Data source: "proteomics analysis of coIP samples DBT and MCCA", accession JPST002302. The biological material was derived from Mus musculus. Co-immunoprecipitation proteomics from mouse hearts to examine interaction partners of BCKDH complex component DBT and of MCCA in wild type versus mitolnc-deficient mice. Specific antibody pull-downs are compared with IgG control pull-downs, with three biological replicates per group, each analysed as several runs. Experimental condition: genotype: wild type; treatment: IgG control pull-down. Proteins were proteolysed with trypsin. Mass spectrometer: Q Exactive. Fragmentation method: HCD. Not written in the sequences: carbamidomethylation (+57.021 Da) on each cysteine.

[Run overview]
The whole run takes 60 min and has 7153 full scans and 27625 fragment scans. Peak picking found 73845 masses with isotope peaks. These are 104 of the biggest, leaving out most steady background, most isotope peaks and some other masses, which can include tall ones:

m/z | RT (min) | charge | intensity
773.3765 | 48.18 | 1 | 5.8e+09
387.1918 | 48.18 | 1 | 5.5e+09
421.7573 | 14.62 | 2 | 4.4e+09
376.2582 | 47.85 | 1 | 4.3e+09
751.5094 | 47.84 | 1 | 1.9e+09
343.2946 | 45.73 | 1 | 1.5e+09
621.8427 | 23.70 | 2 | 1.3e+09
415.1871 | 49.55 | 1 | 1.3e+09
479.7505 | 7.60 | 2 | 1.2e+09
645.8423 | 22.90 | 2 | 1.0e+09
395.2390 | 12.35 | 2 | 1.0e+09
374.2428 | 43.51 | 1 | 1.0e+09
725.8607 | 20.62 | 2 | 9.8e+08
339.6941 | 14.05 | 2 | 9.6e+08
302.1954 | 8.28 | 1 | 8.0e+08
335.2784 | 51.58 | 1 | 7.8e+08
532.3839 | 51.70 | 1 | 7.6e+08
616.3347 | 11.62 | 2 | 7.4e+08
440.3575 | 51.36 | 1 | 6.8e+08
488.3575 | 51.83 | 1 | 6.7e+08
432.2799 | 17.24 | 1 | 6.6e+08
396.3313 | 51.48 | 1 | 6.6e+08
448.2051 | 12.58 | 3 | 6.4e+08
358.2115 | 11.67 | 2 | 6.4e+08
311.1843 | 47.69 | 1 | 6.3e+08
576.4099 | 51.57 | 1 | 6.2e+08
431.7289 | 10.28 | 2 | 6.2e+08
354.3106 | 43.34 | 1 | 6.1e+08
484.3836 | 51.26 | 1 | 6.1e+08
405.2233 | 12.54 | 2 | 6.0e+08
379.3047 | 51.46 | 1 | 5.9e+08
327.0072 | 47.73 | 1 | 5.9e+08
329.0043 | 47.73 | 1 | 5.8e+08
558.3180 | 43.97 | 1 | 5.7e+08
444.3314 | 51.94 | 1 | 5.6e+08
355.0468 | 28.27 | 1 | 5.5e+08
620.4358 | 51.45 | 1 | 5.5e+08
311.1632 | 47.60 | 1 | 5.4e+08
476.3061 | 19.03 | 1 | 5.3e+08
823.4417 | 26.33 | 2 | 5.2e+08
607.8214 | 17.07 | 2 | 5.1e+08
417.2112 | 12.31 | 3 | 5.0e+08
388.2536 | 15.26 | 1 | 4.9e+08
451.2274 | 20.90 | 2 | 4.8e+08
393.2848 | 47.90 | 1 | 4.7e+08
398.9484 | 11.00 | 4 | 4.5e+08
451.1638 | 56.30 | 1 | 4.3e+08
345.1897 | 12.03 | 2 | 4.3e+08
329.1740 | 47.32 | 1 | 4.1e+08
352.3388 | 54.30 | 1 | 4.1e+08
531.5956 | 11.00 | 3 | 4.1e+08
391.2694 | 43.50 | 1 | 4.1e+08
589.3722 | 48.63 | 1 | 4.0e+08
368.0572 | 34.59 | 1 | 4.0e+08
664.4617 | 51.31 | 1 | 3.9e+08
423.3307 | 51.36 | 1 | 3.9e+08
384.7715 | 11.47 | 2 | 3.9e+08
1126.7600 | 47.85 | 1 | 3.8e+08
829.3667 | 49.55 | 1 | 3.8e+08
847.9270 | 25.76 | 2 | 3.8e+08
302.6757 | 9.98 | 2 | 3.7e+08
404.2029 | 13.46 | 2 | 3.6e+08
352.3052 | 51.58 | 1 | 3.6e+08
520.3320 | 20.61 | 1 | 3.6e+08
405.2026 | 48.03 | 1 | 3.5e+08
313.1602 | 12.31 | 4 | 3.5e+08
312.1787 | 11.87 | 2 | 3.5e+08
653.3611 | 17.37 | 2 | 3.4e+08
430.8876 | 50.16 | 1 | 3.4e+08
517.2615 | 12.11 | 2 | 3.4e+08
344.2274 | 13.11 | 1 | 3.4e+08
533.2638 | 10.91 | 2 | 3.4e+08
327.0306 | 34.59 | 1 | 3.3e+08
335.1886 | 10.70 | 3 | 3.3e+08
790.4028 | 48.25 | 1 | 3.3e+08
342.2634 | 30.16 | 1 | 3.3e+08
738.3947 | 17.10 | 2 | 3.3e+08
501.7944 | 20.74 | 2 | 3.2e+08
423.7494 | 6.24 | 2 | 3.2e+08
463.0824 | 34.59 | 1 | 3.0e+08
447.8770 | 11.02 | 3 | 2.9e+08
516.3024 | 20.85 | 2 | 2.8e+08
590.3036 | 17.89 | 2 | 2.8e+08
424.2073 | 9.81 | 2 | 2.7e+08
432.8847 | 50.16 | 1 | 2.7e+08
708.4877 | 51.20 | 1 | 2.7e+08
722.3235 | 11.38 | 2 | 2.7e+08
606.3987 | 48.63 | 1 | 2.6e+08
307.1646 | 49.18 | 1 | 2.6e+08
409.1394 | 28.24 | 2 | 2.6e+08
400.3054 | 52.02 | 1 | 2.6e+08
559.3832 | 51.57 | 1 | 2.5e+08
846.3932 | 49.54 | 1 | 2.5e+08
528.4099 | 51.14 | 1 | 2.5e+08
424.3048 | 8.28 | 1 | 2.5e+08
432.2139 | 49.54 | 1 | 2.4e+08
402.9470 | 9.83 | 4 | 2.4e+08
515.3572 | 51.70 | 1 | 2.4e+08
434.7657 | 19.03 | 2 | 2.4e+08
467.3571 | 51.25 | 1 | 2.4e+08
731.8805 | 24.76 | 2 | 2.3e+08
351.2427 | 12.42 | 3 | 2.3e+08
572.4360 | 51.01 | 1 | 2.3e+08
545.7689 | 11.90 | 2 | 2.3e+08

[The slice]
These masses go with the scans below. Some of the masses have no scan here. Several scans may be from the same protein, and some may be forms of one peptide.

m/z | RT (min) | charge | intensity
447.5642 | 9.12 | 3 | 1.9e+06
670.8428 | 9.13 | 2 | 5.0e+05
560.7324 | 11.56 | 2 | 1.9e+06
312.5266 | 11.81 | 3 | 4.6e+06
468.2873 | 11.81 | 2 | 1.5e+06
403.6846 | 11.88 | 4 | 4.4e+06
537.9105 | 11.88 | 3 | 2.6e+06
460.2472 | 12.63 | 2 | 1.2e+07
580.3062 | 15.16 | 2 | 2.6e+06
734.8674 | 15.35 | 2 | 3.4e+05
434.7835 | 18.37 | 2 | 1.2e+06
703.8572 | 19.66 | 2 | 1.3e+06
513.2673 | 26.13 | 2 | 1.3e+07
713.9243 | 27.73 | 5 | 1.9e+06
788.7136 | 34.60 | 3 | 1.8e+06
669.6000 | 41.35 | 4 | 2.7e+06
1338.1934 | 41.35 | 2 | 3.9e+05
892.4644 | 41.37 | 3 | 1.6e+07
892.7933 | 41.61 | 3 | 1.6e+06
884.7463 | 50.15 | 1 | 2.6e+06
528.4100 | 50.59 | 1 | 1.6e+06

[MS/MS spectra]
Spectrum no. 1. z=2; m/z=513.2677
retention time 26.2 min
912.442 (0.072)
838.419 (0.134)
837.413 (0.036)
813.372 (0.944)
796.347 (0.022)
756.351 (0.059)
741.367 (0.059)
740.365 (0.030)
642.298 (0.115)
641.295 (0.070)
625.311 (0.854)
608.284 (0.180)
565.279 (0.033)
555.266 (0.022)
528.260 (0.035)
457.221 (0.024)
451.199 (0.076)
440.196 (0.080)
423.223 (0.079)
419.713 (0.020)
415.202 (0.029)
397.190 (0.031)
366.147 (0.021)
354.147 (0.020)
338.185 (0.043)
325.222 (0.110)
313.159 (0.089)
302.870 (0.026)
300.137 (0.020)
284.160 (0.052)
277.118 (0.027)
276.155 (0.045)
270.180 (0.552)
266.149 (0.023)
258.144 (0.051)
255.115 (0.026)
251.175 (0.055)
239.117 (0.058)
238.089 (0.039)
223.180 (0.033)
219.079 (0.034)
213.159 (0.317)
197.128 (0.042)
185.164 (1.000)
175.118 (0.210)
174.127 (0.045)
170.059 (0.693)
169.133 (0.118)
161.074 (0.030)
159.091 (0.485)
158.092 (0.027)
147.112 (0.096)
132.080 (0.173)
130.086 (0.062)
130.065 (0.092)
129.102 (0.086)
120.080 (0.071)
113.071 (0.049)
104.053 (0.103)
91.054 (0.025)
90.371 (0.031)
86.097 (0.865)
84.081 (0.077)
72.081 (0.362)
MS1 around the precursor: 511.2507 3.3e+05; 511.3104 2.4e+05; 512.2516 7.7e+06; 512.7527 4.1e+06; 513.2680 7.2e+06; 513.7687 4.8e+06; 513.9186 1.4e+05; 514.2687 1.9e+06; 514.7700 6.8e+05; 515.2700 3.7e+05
Ion assignments: {"immonium V": 72.08, "immonium K-NH3": 84.08, "immonium L/I": 86.10, "y1-H2O": 129.10, "y1-NH3": 130.09, "y1": 147.11, "immonium W": 159.09, "a2": 185.16, "b2": 213.16, "y2-H2O": 258.14, "b3": 270.18, "y2": 276.16, "y5": 756.35, "y6-NH3": 796.35, "y6": 813.37, "y7": 912.44}
Top candidate: IVGYW[Dioxidation]VEK, probability 85%

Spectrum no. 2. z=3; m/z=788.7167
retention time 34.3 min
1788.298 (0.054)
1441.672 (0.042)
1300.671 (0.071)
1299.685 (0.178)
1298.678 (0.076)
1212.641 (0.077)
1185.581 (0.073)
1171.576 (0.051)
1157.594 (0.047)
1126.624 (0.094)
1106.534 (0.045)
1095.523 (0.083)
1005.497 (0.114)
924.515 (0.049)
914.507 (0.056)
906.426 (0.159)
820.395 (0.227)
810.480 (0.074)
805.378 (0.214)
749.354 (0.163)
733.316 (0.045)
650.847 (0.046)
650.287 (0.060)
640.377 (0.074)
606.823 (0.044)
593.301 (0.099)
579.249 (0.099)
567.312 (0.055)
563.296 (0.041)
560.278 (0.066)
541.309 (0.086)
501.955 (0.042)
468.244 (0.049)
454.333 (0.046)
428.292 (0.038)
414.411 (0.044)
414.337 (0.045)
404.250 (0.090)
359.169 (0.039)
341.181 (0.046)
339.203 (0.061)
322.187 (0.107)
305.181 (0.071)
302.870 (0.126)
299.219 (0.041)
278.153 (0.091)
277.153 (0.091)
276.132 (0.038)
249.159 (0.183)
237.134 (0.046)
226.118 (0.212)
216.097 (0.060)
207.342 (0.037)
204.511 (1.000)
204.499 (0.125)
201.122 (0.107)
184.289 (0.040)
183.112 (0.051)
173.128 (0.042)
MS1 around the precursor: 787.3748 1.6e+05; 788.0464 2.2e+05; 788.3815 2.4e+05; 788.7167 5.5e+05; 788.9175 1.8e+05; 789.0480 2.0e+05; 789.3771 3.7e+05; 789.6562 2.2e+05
Ion assignments: {"y2": 278.15, "b5-H2O": 468.24, "y8^2+": 560.28, "y4": 563.30, "y17^2+": 1095.52, "b10": 1106.53}
Top candidate: ATELASDVRYHQQYHREMK selected as M+2, probability 55%; or LSCKASGFNIKDYYM[Oxidation]HWVK selected as M+1, probability 5%
More than one peptide fits the precursor and some of the fragments.

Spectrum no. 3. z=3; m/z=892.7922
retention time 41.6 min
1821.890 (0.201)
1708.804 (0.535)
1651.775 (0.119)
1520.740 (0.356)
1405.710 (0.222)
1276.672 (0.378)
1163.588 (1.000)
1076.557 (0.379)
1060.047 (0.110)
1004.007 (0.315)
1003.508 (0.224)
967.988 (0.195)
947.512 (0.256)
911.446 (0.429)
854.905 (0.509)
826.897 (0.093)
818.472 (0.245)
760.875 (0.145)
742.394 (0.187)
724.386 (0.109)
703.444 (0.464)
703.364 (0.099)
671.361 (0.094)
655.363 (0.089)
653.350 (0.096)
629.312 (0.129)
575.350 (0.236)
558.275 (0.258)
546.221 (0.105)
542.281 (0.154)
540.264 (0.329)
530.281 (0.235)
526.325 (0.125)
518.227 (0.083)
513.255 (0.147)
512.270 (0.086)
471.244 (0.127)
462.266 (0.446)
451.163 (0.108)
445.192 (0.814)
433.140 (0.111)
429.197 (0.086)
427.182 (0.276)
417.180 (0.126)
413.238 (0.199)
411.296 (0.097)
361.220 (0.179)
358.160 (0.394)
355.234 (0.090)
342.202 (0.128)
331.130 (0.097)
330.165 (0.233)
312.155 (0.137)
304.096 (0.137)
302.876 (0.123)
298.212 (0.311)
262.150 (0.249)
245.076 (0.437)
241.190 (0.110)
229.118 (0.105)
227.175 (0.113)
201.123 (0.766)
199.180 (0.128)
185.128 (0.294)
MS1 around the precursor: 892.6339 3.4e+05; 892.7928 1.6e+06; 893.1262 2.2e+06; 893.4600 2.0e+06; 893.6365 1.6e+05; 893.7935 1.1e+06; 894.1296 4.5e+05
Ion assignments: {"int IA": 185.13, "int II-CO": 199.18, "b2": 201.12, "int II": 227.18, "int DI": 229.12, "int Q[Deamidated]D": 245.08, "y2": 262.15, "int IIA": 298.21, "int GMD": 304.10, "b3-H2O": 312.16, "b3": 330.17, "int DII": 342.20, "int AILG": 355.23, "int LQ[Deamidated]D": 358.16, "y3": 361.22, "int IIAI": 411.30, "int DIIA": 413.24, "int LGMD": 417.18, "b4-H2O": 427.18, "int GMDE": 433.14, "b4": 445.19, "y4": 462.27, "int LQ[Deamidated]DI": 471.24, "a5": 530.28, "b5-H2O": 540.26, "b5": 558.28, "y5": 575.35, "b6-H2O": 653.35, "b6": 671.36, "y12^2+": 703.36, "y6": 703.44, "b7-H2O": 724.39, "b7": 742.39, "y13^2+": 760.88, "y7": 818.47, "y15^2+": 854.91, "y16^2+": 911.45, "y8": 947.51, "y17^2+": 967.99, "y18^2+": 1003.51, "y18^2+ M+1": 1004.01, "y19^2+": 1060.05, "y9": 1076.56, "y10": 1163.59, "y11": 1276.67, "y12": 1405.71, "y13": 1520.74, "y14": 1651.78, "y15": 1708.80, "y16": 1821.89}
Top candidate: SLQ[Deamidated]DIIAILGMDELSEEDKLTVSR, probability 99%

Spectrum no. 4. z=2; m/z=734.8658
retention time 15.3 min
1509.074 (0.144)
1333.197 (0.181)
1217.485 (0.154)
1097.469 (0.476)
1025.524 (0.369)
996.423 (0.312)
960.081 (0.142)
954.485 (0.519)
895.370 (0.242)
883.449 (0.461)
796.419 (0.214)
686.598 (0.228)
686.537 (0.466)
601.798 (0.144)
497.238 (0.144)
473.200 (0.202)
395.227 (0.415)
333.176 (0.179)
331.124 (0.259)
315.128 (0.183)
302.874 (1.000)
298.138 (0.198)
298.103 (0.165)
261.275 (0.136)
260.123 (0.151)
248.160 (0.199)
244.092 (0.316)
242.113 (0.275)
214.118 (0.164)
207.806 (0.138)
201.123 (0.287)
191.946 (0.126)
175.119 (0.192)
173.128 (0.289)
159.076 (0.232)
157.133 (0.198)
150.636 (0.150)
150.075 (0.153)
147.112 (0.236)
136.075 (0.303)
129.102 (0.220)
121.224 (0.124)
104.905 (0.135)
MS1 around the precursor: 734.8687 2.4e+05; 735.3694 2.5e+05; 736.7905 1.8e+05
Ion assignments: {"y1-H2O": 129.10, "y1": 147.11, "a2": 173.13, "b2": 201.12, "int AST-H2O": 242.11, "y2": 248.16, "int AST": 260.12, "b3-H2O": 298.14, "int DQA": 315.13, "int SDQ": 331.12, "y3": 395.23, "b5-H2O": 497.24, "y7": 796.42, "y8": 883.45, "y9": 954.49, "y10": 1025.52}
Top candidate: LSDQAASTNSVFTK, probability 99%

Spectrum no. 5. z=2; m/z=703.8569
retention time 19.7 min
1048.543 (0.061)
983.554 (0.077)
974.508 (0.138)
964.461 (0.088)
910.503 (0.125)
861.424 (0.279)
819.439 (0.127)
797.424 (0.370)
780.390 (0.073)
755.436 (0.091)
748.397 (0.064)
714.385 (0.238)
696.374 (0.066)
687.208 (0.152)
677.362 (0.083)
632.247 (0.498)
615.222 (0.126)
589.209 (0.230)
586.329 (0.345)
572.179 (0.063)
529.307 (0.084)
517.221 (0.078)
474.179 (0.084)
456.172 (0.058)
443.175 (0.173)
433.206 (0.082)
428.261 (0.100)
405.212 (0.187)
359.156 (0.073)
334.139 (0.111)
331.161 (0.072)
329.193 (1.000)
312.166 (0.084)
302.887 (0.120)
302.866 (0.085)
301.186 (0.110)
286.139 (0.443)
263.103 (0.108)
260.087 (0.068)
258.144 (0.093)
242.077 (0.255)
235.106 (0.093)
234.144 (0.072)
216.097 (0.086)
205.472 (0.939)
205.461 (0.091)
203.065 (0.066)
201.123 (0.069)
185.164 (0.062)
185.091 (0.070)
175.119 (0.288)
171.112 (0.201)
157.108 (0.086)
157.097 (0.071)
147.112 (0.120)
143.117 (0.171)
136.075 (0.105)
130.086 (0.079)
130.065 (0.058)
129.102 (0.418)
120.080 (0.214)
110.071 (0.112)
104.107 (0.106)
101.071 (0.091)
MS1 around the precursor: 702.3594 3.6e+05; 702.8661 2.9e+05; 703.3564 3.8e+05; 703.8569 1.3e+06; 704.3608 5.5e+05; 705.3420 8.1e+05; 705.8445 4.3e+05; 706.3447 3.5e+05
Ion assignments: {"immonium Q": 101.07, "immonium F": 120.08, "a2": 143.12, "y1-H2O": 157.11, "b2": 171.11, "y1": 175.12, "a3": 258.14, "b3": 286.14, "y3-NH3": 312.17, "y3": 329.19, "int ADF": 334.14, "a4": 405.21, "y4": 428.26, "b4": 433.21, "y5": 529.31, "y6": 586.33, "y7-H2O": 696.37, "y7": 714.39, "y8-CH4SO": 797.42, "y8": 861.42, "y9-CH4SO": 910.50, "y9": 974.51}
Top candidate: VADFIM[Oxidation]QGTVPGR, probability 99%

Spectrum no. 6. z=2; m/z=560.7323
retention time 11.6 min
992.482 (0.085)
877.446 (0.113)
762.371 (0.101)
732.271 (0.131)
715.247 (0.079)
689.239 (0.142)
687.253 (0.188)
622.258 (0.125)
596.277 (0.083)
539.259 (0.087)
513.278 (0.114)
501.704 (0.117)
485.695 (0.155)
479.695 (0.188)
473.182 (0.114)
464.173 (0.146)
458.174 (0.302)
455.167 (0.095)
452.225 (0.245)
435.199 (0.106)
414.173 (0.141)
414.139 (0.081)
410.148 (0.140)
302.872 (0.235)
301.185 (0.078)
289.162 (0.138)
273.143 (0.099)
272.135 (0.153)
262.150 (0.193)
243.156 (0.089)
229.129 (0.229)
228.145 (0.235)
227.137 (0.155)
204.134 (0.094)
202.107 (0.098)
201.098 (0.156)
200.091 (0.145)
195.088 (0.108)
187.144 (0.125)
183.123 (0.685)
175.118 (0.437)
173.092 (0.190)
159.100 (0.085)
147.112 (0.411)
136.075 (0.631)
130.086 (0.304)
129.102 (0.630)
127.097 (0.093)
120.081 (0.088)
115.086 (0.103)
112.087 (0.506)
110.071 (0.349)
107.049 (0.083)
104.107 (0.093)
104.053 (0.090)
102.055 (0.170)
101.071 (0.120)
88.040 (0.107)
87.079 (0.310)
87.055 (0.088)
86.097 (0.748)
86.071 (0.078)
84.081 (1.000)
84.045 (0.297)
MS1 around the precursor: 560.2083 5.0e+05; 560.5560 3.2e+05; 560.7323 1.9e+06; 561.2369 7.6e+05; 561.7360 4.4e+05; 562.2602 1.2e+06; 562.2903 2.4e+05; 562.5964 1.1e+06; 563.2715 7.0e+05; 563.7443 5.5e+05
Ion assignments: no assignments
Top candidate: no reliable match

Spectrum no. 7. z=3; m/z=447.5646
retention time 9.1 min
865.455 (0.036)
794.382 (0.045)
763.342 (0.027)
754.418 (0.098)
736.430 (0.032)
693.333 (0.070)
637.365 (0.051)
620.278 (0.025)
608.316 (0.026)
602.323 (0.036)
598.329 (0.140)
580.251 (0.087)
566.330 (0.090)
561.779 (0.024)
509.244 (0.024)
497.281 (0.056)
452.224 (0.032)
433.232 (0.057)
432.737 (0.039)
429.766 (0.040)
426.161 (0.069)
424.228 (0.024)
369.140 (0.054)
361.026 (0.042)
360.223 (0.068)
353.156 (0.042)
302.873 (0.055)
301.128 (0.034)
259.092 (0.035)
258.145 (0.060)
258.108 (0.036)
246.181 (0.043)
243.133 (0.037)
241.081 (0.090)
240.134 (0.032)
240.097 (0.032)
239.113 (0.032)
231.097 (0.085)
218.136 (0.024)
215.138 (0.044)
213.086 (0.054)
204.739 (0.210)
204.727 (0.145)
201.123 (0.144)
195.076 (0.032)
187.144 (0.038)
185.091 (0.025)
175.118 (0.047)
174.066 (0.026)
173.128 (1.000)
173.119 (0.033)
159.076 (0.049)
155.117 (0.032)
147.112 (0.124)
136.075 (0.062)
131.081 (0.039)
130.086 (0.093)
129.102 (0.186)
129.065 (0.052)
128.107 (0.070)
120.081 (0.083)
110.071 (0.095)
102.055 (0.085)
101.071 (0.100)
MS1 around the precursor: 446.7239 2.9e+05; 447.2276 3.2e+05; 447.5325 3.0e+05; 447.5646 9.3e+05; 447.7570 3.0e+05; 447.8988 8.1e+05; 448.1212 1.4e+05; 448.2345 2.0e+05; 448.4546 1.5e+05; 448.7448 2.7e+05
Ion assignments: {"immonium Q": 101.07, "immonium E": 102.06, "immonium H": 110.07, "y1-H2O": 129.10, "y1-NH3": 130.09, "y1": 147.11, "a2": 173.13, "b2": 201.12, "int LE-CO": 215.14, "int EE-CO": 231.10, "int TH": 239.11, "int EQ-H2O": 240.10, "int GVT-H2O": 240.13, "int EE-H2O": 241.08, "int LE": 243.13, "y2": 246.18, "int EQ": 258.11, "int GVT": 258.15, "int EE": 259.09, "int THN": 353.16, "y3": 360.22, "y8-H2O^2+": 432.74, "y8-NH3^2+": 433.23, "int VTHN": 452.22, "y4": 497.28, "y10-H2O^2+": 561.78, "y5": 598.33, "y7": 754.42, "y8-NH3": 865.46}
Top candidate: SLEEQGVTHNVK, probability 99%

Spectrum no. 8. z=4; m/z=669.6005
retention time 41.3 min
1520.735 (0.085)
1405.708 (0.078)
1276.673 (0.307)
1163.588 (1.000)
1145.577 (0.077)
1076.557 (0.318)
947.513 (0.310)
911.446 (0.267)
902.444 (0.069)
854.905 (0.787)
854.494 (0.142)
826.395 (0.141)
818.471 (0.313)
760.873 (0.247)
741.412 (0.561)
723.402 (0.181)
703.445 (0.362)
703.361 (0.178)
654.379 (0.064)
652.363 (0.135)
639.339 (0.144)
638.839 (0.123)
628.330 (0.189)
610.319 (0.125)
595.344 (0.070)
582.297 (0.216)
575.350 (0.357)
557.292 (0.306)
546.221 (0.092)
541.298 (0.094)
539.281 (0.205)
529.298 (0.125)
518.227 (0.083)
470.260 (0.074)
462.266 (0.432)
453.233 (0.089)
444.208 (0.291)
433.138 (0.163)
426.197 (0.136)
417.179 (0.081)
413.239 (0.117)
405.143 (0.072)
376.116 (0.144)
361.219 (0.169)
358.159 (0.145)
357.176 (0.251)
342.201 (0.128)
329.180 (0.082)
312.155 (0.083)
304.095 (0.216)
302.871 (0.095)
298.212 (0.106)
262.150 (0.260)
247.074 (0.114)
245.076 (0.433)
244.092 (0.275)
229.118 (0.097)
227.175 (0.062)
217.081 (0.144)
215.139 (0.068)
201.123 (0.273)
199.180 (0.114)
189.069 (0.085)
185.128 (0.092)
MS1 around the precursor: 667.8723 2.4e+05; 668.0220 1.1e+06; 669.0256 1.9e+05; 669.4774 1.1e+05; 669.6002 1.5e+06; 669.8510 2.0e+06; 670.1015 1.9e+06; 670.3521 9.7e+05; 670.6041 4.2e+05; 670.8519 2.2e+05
Relative to scan 3, this peptide measures about 0.98 Da lighter. Shared peaks include that scan's y10, y11, y12, y12^2+, y13, y13^2+, y15^2+ and y16^2+. Moved by the same mass: that scan's b3 to 329.18, b4 to 444.21, b5 to 557.29, b7 to 741.41.
Ion assignments: {"int IA": 185.13, "int GM": 189.07, "int II-CO": 199.18, "b2": 201.12, "int LT": 215.14, "int SE": 217.08, "int II": 227.18, "int DI": 229.12, "int QD": 244.09, "int DE": 245.08, "int MD": 247.07, "y2": 262.15, "int IIA": 298.21, "int GMD": 304.10, "b3-NH3": 312.16, "b3": 329.18, "int DII": 342.20, "int LQD": 357.18, "int DEL": 358.16, "y3": 361.22, "int MDE": 376.12, "int DIIA": 413.24, "int LGMD": 417.18, "b4-H2O": 426.20, "int GMDE": 433.14, "b4": 444.21, "y4": 462.27, "int LQDI": 470.26, "a5": 529.30, "b5-H2O": 539.28, "b5": 557.29, "y5": 575.35, "y10^2+": 582.30, "y11^2+": 638.84, "y11^2+ M+1": 639.34, "b6-H2O": 652.36, "y12^2+": 703.36, "y6": 703.45, "b7-H2O": 723.40, "b7": 741.41, "y13^2+": 760.87, "y7": 818.47, "y14^2+": 826.40, "b8": 854.49, "y15^2+": 854.91, "y16-H2O^2+": 902.44, "y16^2+": 911.45, "y8": 947.51, "y9": 1076.56, "y10-H2O": 1145.58, "y10": 1163.59, "y11": 1276.67, "y12": 1405.71, "y13": 1520.74}
Top candidate: SLQDIIAILGMDELSEEDKLTVSR, probability 99%

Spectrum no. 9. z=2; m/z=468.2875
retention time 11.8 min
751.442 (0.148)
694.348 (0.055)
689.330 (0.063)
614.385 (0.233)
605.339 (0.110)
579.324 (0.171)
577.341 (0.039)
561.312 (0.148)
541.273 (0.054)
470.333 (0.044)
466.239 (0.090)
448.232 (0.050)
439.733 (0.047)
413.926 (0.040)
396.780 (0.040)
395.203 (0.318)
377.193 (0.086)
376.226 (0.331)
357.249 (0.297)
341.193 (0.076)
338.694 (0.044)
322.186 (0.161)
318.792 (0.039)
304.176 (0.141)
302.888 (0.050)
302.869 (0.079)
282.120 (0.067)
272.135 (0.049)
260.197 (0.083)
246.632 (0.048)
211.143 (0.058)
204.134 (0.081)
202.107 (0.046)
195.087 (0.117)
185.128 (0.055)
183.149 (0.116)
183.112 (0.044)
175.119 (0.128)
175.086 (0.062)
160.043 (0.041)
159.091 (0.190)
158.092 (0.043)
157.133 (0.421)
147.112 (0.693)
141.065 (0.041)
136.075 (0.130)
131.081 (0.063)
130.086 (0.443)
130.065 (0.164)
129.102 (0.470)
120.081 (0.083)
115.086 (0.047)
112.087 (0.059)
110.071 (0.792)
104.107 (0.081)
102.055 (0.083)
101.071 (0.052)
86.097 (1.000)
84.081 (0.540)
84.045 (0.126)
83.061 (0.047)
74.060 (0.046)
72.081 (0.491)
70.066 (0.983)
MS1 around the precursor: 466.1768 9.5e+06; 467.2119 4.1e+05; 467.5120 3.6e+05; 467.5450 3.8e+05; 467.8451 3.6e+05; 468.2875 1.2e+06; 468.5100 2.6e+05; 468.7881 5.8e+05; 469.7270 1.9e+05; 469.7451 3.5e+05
Ion assignments: {"immonium P": 70.07, "immonium K-NH3": 84.08, "immonium L/I": 86.10, "immonium H": 110.07, "y1-H2O": 129.10, "y1-NH3": 130.09, "y1": 147.11, "a2": 157.13, "int LP-CO": 183.15, "b2": 185.13, "int HG": 195.09, "int LP": 211.14, "y2": 260.20, "int HGS": 282.12, "b3-H2O": 304.18, "b3": 322.19, "b7^2+": 338.69, "y3": 357.25, "y7^2+": 376.23, "int IHGS": 395.20, "b5-H2O": 448.23, "b5": 466.24, "y4": 470.33, "b6-H2O": 561.31, "b6": 579.32, "y6": 614.39, "y7": 751.44}
Top candidate: AIHGSLPIK, probability 99%

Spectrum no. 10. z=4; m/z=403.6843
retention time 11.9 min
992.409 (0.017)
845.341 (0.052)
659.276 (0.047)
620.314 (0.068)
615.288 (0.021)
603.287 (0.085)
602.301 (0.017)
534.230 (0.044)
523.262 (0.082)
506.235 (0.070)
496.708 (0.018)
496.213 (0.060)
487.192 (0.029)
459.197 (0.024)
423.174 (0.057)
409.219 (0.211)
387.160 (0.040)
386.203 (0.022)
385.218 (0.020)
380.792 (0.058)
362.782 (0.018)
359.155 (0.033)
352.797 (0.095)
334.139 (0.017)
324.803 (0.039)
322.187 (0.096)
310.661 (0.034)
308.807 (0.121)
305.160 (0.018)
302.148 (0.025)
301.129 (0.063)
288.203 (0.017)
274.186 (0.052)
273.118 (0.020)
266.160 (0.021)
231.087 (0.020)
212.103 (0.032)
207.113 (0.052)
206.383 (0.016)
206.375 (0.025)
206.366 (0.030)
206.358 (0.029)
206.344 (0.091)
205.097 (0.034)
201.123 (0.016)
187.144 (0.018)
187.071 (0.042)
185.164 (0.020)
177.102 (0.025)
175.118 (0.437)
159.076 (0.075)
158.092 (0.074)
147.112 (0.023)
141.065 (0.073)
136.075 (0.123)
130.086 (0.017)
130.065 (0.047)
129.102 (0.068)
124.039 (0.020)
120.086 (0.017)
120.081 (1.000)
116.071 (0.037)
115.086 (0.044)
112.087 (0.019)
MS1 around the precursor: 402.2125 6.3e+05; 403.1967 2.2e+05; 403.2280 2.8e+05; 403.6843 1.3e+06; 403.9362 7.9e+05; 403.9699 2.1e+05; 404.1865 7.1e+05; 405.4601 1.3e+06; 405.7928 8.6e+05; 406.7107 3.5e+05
Ion assignments: {"immonium R-NH3": 112.09, "immonium F": 120.08, "immonium Y": 136.08, "y1-NH3": 158.09, "int GE-CO": 159.08, "y1": 175.12, "a2": 177.10, "int GE": 187.07, "b2": 205.10, "int PN": 212.10, "int HK": 266.16, "int YH": 301.13, "y5-NH3^2+": 302.15, "y2-NH3": 305.16, "y5^2+": 310.66, "y2": 322.19, "b3": 334.14, "int KDD": 359.16, "y3": 409.22, "int GEYH": 487.19, "int HKDD": 496.21, "b8^2+": 496.71, "y4-NH3": 506.24, "y4": 523.26, "y5-H2O": 602.30, "y5-NH3": 603.29, "y5": 620.31, "b8": 992.41}
Top candidate: FGEYHKDDPNSFR, probability 99%

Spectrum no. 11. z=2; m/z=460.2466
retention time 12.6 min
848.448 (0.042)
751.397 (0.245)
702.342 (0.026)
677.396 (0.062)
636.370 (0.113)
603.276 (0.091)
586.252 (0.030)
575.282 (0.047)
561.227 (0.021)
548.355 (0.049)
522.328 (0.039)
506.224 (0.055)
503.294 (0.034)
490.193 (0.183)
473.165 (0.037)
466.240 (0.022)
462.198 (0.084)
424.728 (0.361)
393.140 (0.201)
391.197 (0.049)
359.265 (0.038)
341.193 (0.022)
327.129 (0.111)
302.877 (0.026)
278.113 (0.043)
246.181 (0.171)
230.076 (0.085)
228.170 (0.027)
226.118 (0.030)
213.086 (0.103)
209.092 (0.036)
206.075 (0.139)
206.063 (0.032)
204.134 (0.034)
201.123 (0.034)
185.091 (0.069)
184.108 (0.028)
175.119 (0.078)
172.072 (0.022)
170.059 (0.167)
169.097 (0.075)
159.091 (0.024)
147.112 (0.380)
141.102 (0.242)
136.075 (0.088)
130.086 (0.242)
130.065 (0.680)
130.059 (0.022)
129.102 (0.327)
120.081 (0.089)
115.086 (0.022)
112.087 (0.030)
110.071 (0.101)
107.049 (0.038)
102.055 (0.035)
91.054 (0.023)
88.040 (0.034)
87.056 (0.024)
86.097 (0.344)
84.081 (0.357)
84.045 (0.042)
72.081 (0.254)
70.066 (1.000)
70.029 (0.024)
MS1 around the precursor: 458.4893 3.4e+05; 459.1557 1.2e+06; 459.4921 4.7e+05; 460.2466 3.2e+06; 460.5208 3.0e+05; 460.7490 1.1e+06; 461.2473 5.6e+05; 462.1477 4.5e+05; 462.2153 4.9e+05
Ion assignments: {"immonium P": 70.07, "immonium V": 72.08, "immonium K-NH3": 84.08, "immonium L/I": 86.10, "immonium N": 87.06, "immonium D": 88.04, "y1-H2O": 129.10, "y1-NH3": 130.09, "immonium Y": 136.08, "a2": 141.10, "y1": 147.11, "b2": 169.10, "int PD-CO": 185.09, "int PD": 213.09, "y2-H2O": 228.17, "int DN": 230.08, "y2": 246.18, "int NY": 278.11, "int PDN": 327.13, "y3": 359.27, "int NYI": 391.20, "int DNY": 393.14, "y7^2+": 424.73, "int PDNY": 490.19, "int DNYI": 506.22, "y4": 522.33, "b5": 561.23, "int PDNYI": 603.28, "y5": 636.37, "int PDNYIV": 702.34, "y6": 751.40, "y7": 848.45}
Top candidate: APDNYIVK, probability 99%

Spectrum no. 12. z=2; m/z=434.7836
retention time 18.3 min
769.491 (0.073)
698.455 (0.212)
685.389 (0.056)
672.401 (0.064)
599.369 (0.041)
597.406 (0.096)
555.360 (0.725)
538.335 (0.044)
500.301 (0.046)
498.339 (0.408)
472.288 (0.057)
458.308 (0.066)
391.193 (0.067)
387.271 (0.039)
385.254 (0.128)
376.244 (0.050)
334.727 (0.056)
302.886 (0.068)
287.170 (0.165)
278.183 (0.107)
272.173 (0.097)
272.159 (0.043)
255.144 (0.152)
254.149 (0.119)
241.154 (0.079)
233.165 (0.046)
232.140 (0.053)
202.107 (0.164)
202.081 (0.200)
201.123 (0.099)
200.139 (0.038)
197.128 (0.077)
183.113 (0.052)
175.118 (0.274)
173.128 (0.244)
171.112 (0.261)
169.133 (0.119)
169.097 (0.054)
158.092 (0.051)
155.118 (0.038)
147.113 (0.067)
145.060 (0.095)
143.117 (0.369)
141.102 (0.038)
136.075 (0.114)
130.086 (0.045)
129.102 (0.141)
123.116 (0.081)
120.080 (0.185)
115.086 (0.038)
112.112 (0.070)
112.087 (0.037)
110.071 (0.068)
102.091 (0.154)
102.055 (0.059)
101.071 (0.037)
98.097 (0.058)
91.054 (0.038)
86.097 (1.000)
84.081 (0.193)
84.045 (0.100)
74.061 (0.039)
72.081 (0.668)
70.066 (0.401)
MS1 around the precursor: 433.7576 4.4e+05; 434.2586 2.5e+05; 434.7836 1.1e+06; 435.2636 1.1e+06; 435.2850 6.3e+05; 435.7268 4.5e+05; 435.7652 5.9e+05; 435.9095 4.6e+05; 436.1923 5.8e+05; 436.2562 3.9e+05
Ion assignments: no assignments
Top candidate: unassigned

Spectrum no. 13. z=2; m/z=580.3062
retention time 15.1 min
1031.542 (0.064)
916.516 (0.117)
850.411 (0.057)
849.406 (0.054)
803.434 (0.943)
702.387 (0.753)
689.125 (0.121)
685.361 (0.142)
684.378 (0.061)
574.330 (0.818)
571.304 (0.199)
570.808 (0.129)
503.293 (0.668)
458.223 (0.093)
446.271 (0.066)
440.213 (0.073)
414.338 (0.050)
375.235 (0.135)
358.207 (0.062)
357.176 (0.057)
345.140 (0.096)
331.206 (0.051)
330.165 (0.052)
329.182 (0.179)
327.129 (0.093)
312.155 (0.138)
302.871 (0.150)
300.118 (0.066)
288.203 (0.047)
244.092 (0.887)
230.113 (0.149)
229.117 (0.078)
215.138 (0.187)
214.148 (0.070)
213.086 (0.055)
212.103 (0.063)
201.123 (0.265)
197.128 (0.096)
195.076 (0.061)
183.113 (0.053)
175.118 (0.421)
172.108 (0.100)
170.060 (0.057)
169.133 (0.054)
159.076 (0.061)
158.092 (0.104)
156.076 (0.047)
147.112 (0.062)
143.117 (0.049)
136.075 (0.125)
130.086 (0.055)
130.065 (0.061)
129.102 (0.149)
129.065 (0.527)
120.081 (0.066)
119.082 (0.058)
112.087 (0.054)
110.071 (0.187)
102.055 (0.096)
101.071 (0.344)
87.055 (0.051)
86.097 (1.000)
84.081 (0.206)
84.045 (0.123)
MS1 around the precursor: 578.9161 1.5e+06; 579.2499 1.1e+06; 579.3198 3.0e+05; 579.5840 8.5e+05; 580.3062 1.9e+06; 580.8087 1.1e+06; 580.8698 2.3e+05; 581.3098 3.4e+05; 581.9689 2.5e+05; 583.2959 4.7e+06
Ion assignments: {"immonium Q-NH3": 84.05, "immonium L/I": 86.10, "a2": 101.07, "immonium R-NH3": 112.09, "b2": 129.07, "y1-NH3": 158.09, "int AS": 159.08, "y1": 175.12, "int SL-H2O": 183.11, "int LT-H2O": 197.13, "int SL": 201.12, "int TQ-H2O": 212.10, "int LT": 215.14, "int DL": 229.12, "int TQ": 230.11, "b3": 244.09, "y2": 288.20, "int DLT-H2O": 312.16, "a4": 329.18, "int DLT": 330.17, "b4": 357.18, "y3-NH3": 358.21, "y3": 375.24, "b5-H2O": 440.21, "y4": 446.27, "b5": 458.22, "y5": 503.29, "parent-H2O^2+": 571.30, "y6": 574.33, "y7-H2O": 684.38, "y7-NH3": 685.36, "y7": 702.39, "y8": 803.43, "y9": 916.52, "y10": 1031.54}
Top candidate: GADLTQAGASLR, probability 99%

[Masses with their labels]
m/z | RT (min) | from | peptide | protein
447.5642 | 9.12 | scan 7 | SLEEQGVTHNVK | Nub1
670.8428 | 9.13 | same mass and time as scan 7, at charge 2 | SLEEQGVTHNVK | Nub1
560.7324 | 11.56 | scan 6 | unassigned | -
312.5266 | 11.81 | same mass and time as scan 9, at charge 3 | AIHGSLPIK | Prpf39
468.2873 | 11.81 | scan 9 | AIHGSLPIK | Prpf39
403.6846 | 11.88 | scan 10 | FGEYHKDDPNSFR | Sec23a
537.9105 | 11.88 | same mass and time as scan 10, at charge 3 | FGEYHKDDPNSFR | Sec23a
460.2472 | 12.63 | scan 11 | APDNYIVK | Ddx1
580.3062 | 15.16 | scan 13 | GADLTQAGASLR | Mylk3
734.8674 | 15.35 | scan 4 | LSDQAASTNSVFTK | Tax1bp1
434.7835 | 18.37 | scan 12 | unassigned | -
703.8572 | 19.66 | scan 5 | VADFIM[Oxidation]QGTVPGR | Mylk3
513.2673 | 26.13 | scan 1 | IVGYW[Dioxidation]VEK | Ttn
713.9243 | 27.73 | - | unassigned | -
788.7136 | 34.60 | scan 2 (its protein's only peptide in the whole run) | ATELASDVRYHQQYHREMK selected as M+2 (uncertain) | Nrap, if the peptide is right (rests on one peptide)
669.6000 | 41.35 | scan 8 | SLQDIIAILGMDELSEEDKLTVSR | Atp5f1b
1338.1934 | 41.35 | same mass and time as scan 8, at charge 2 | SLQDIIAILGMDELSEEDKLTVSR | Atp5f1b
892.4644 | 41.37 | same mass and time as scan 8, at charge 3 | SLQDIIAILGMDELSEEDKLTVSR | Atp5f1b
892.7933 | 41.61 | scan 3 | SLQ[Deamidated]DIIAILGMDELSEEDKLTVSR | Atp5f1b
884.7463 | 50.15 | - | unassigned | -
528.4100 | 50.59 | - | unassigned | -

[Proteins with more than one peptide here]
- Scans 5 and 13: 2 peptides of Myosin light chain kinase 3 (Mylk3, Q3UIZ8). These scans cover residues 140-152 and 218-229 of its 795 residues.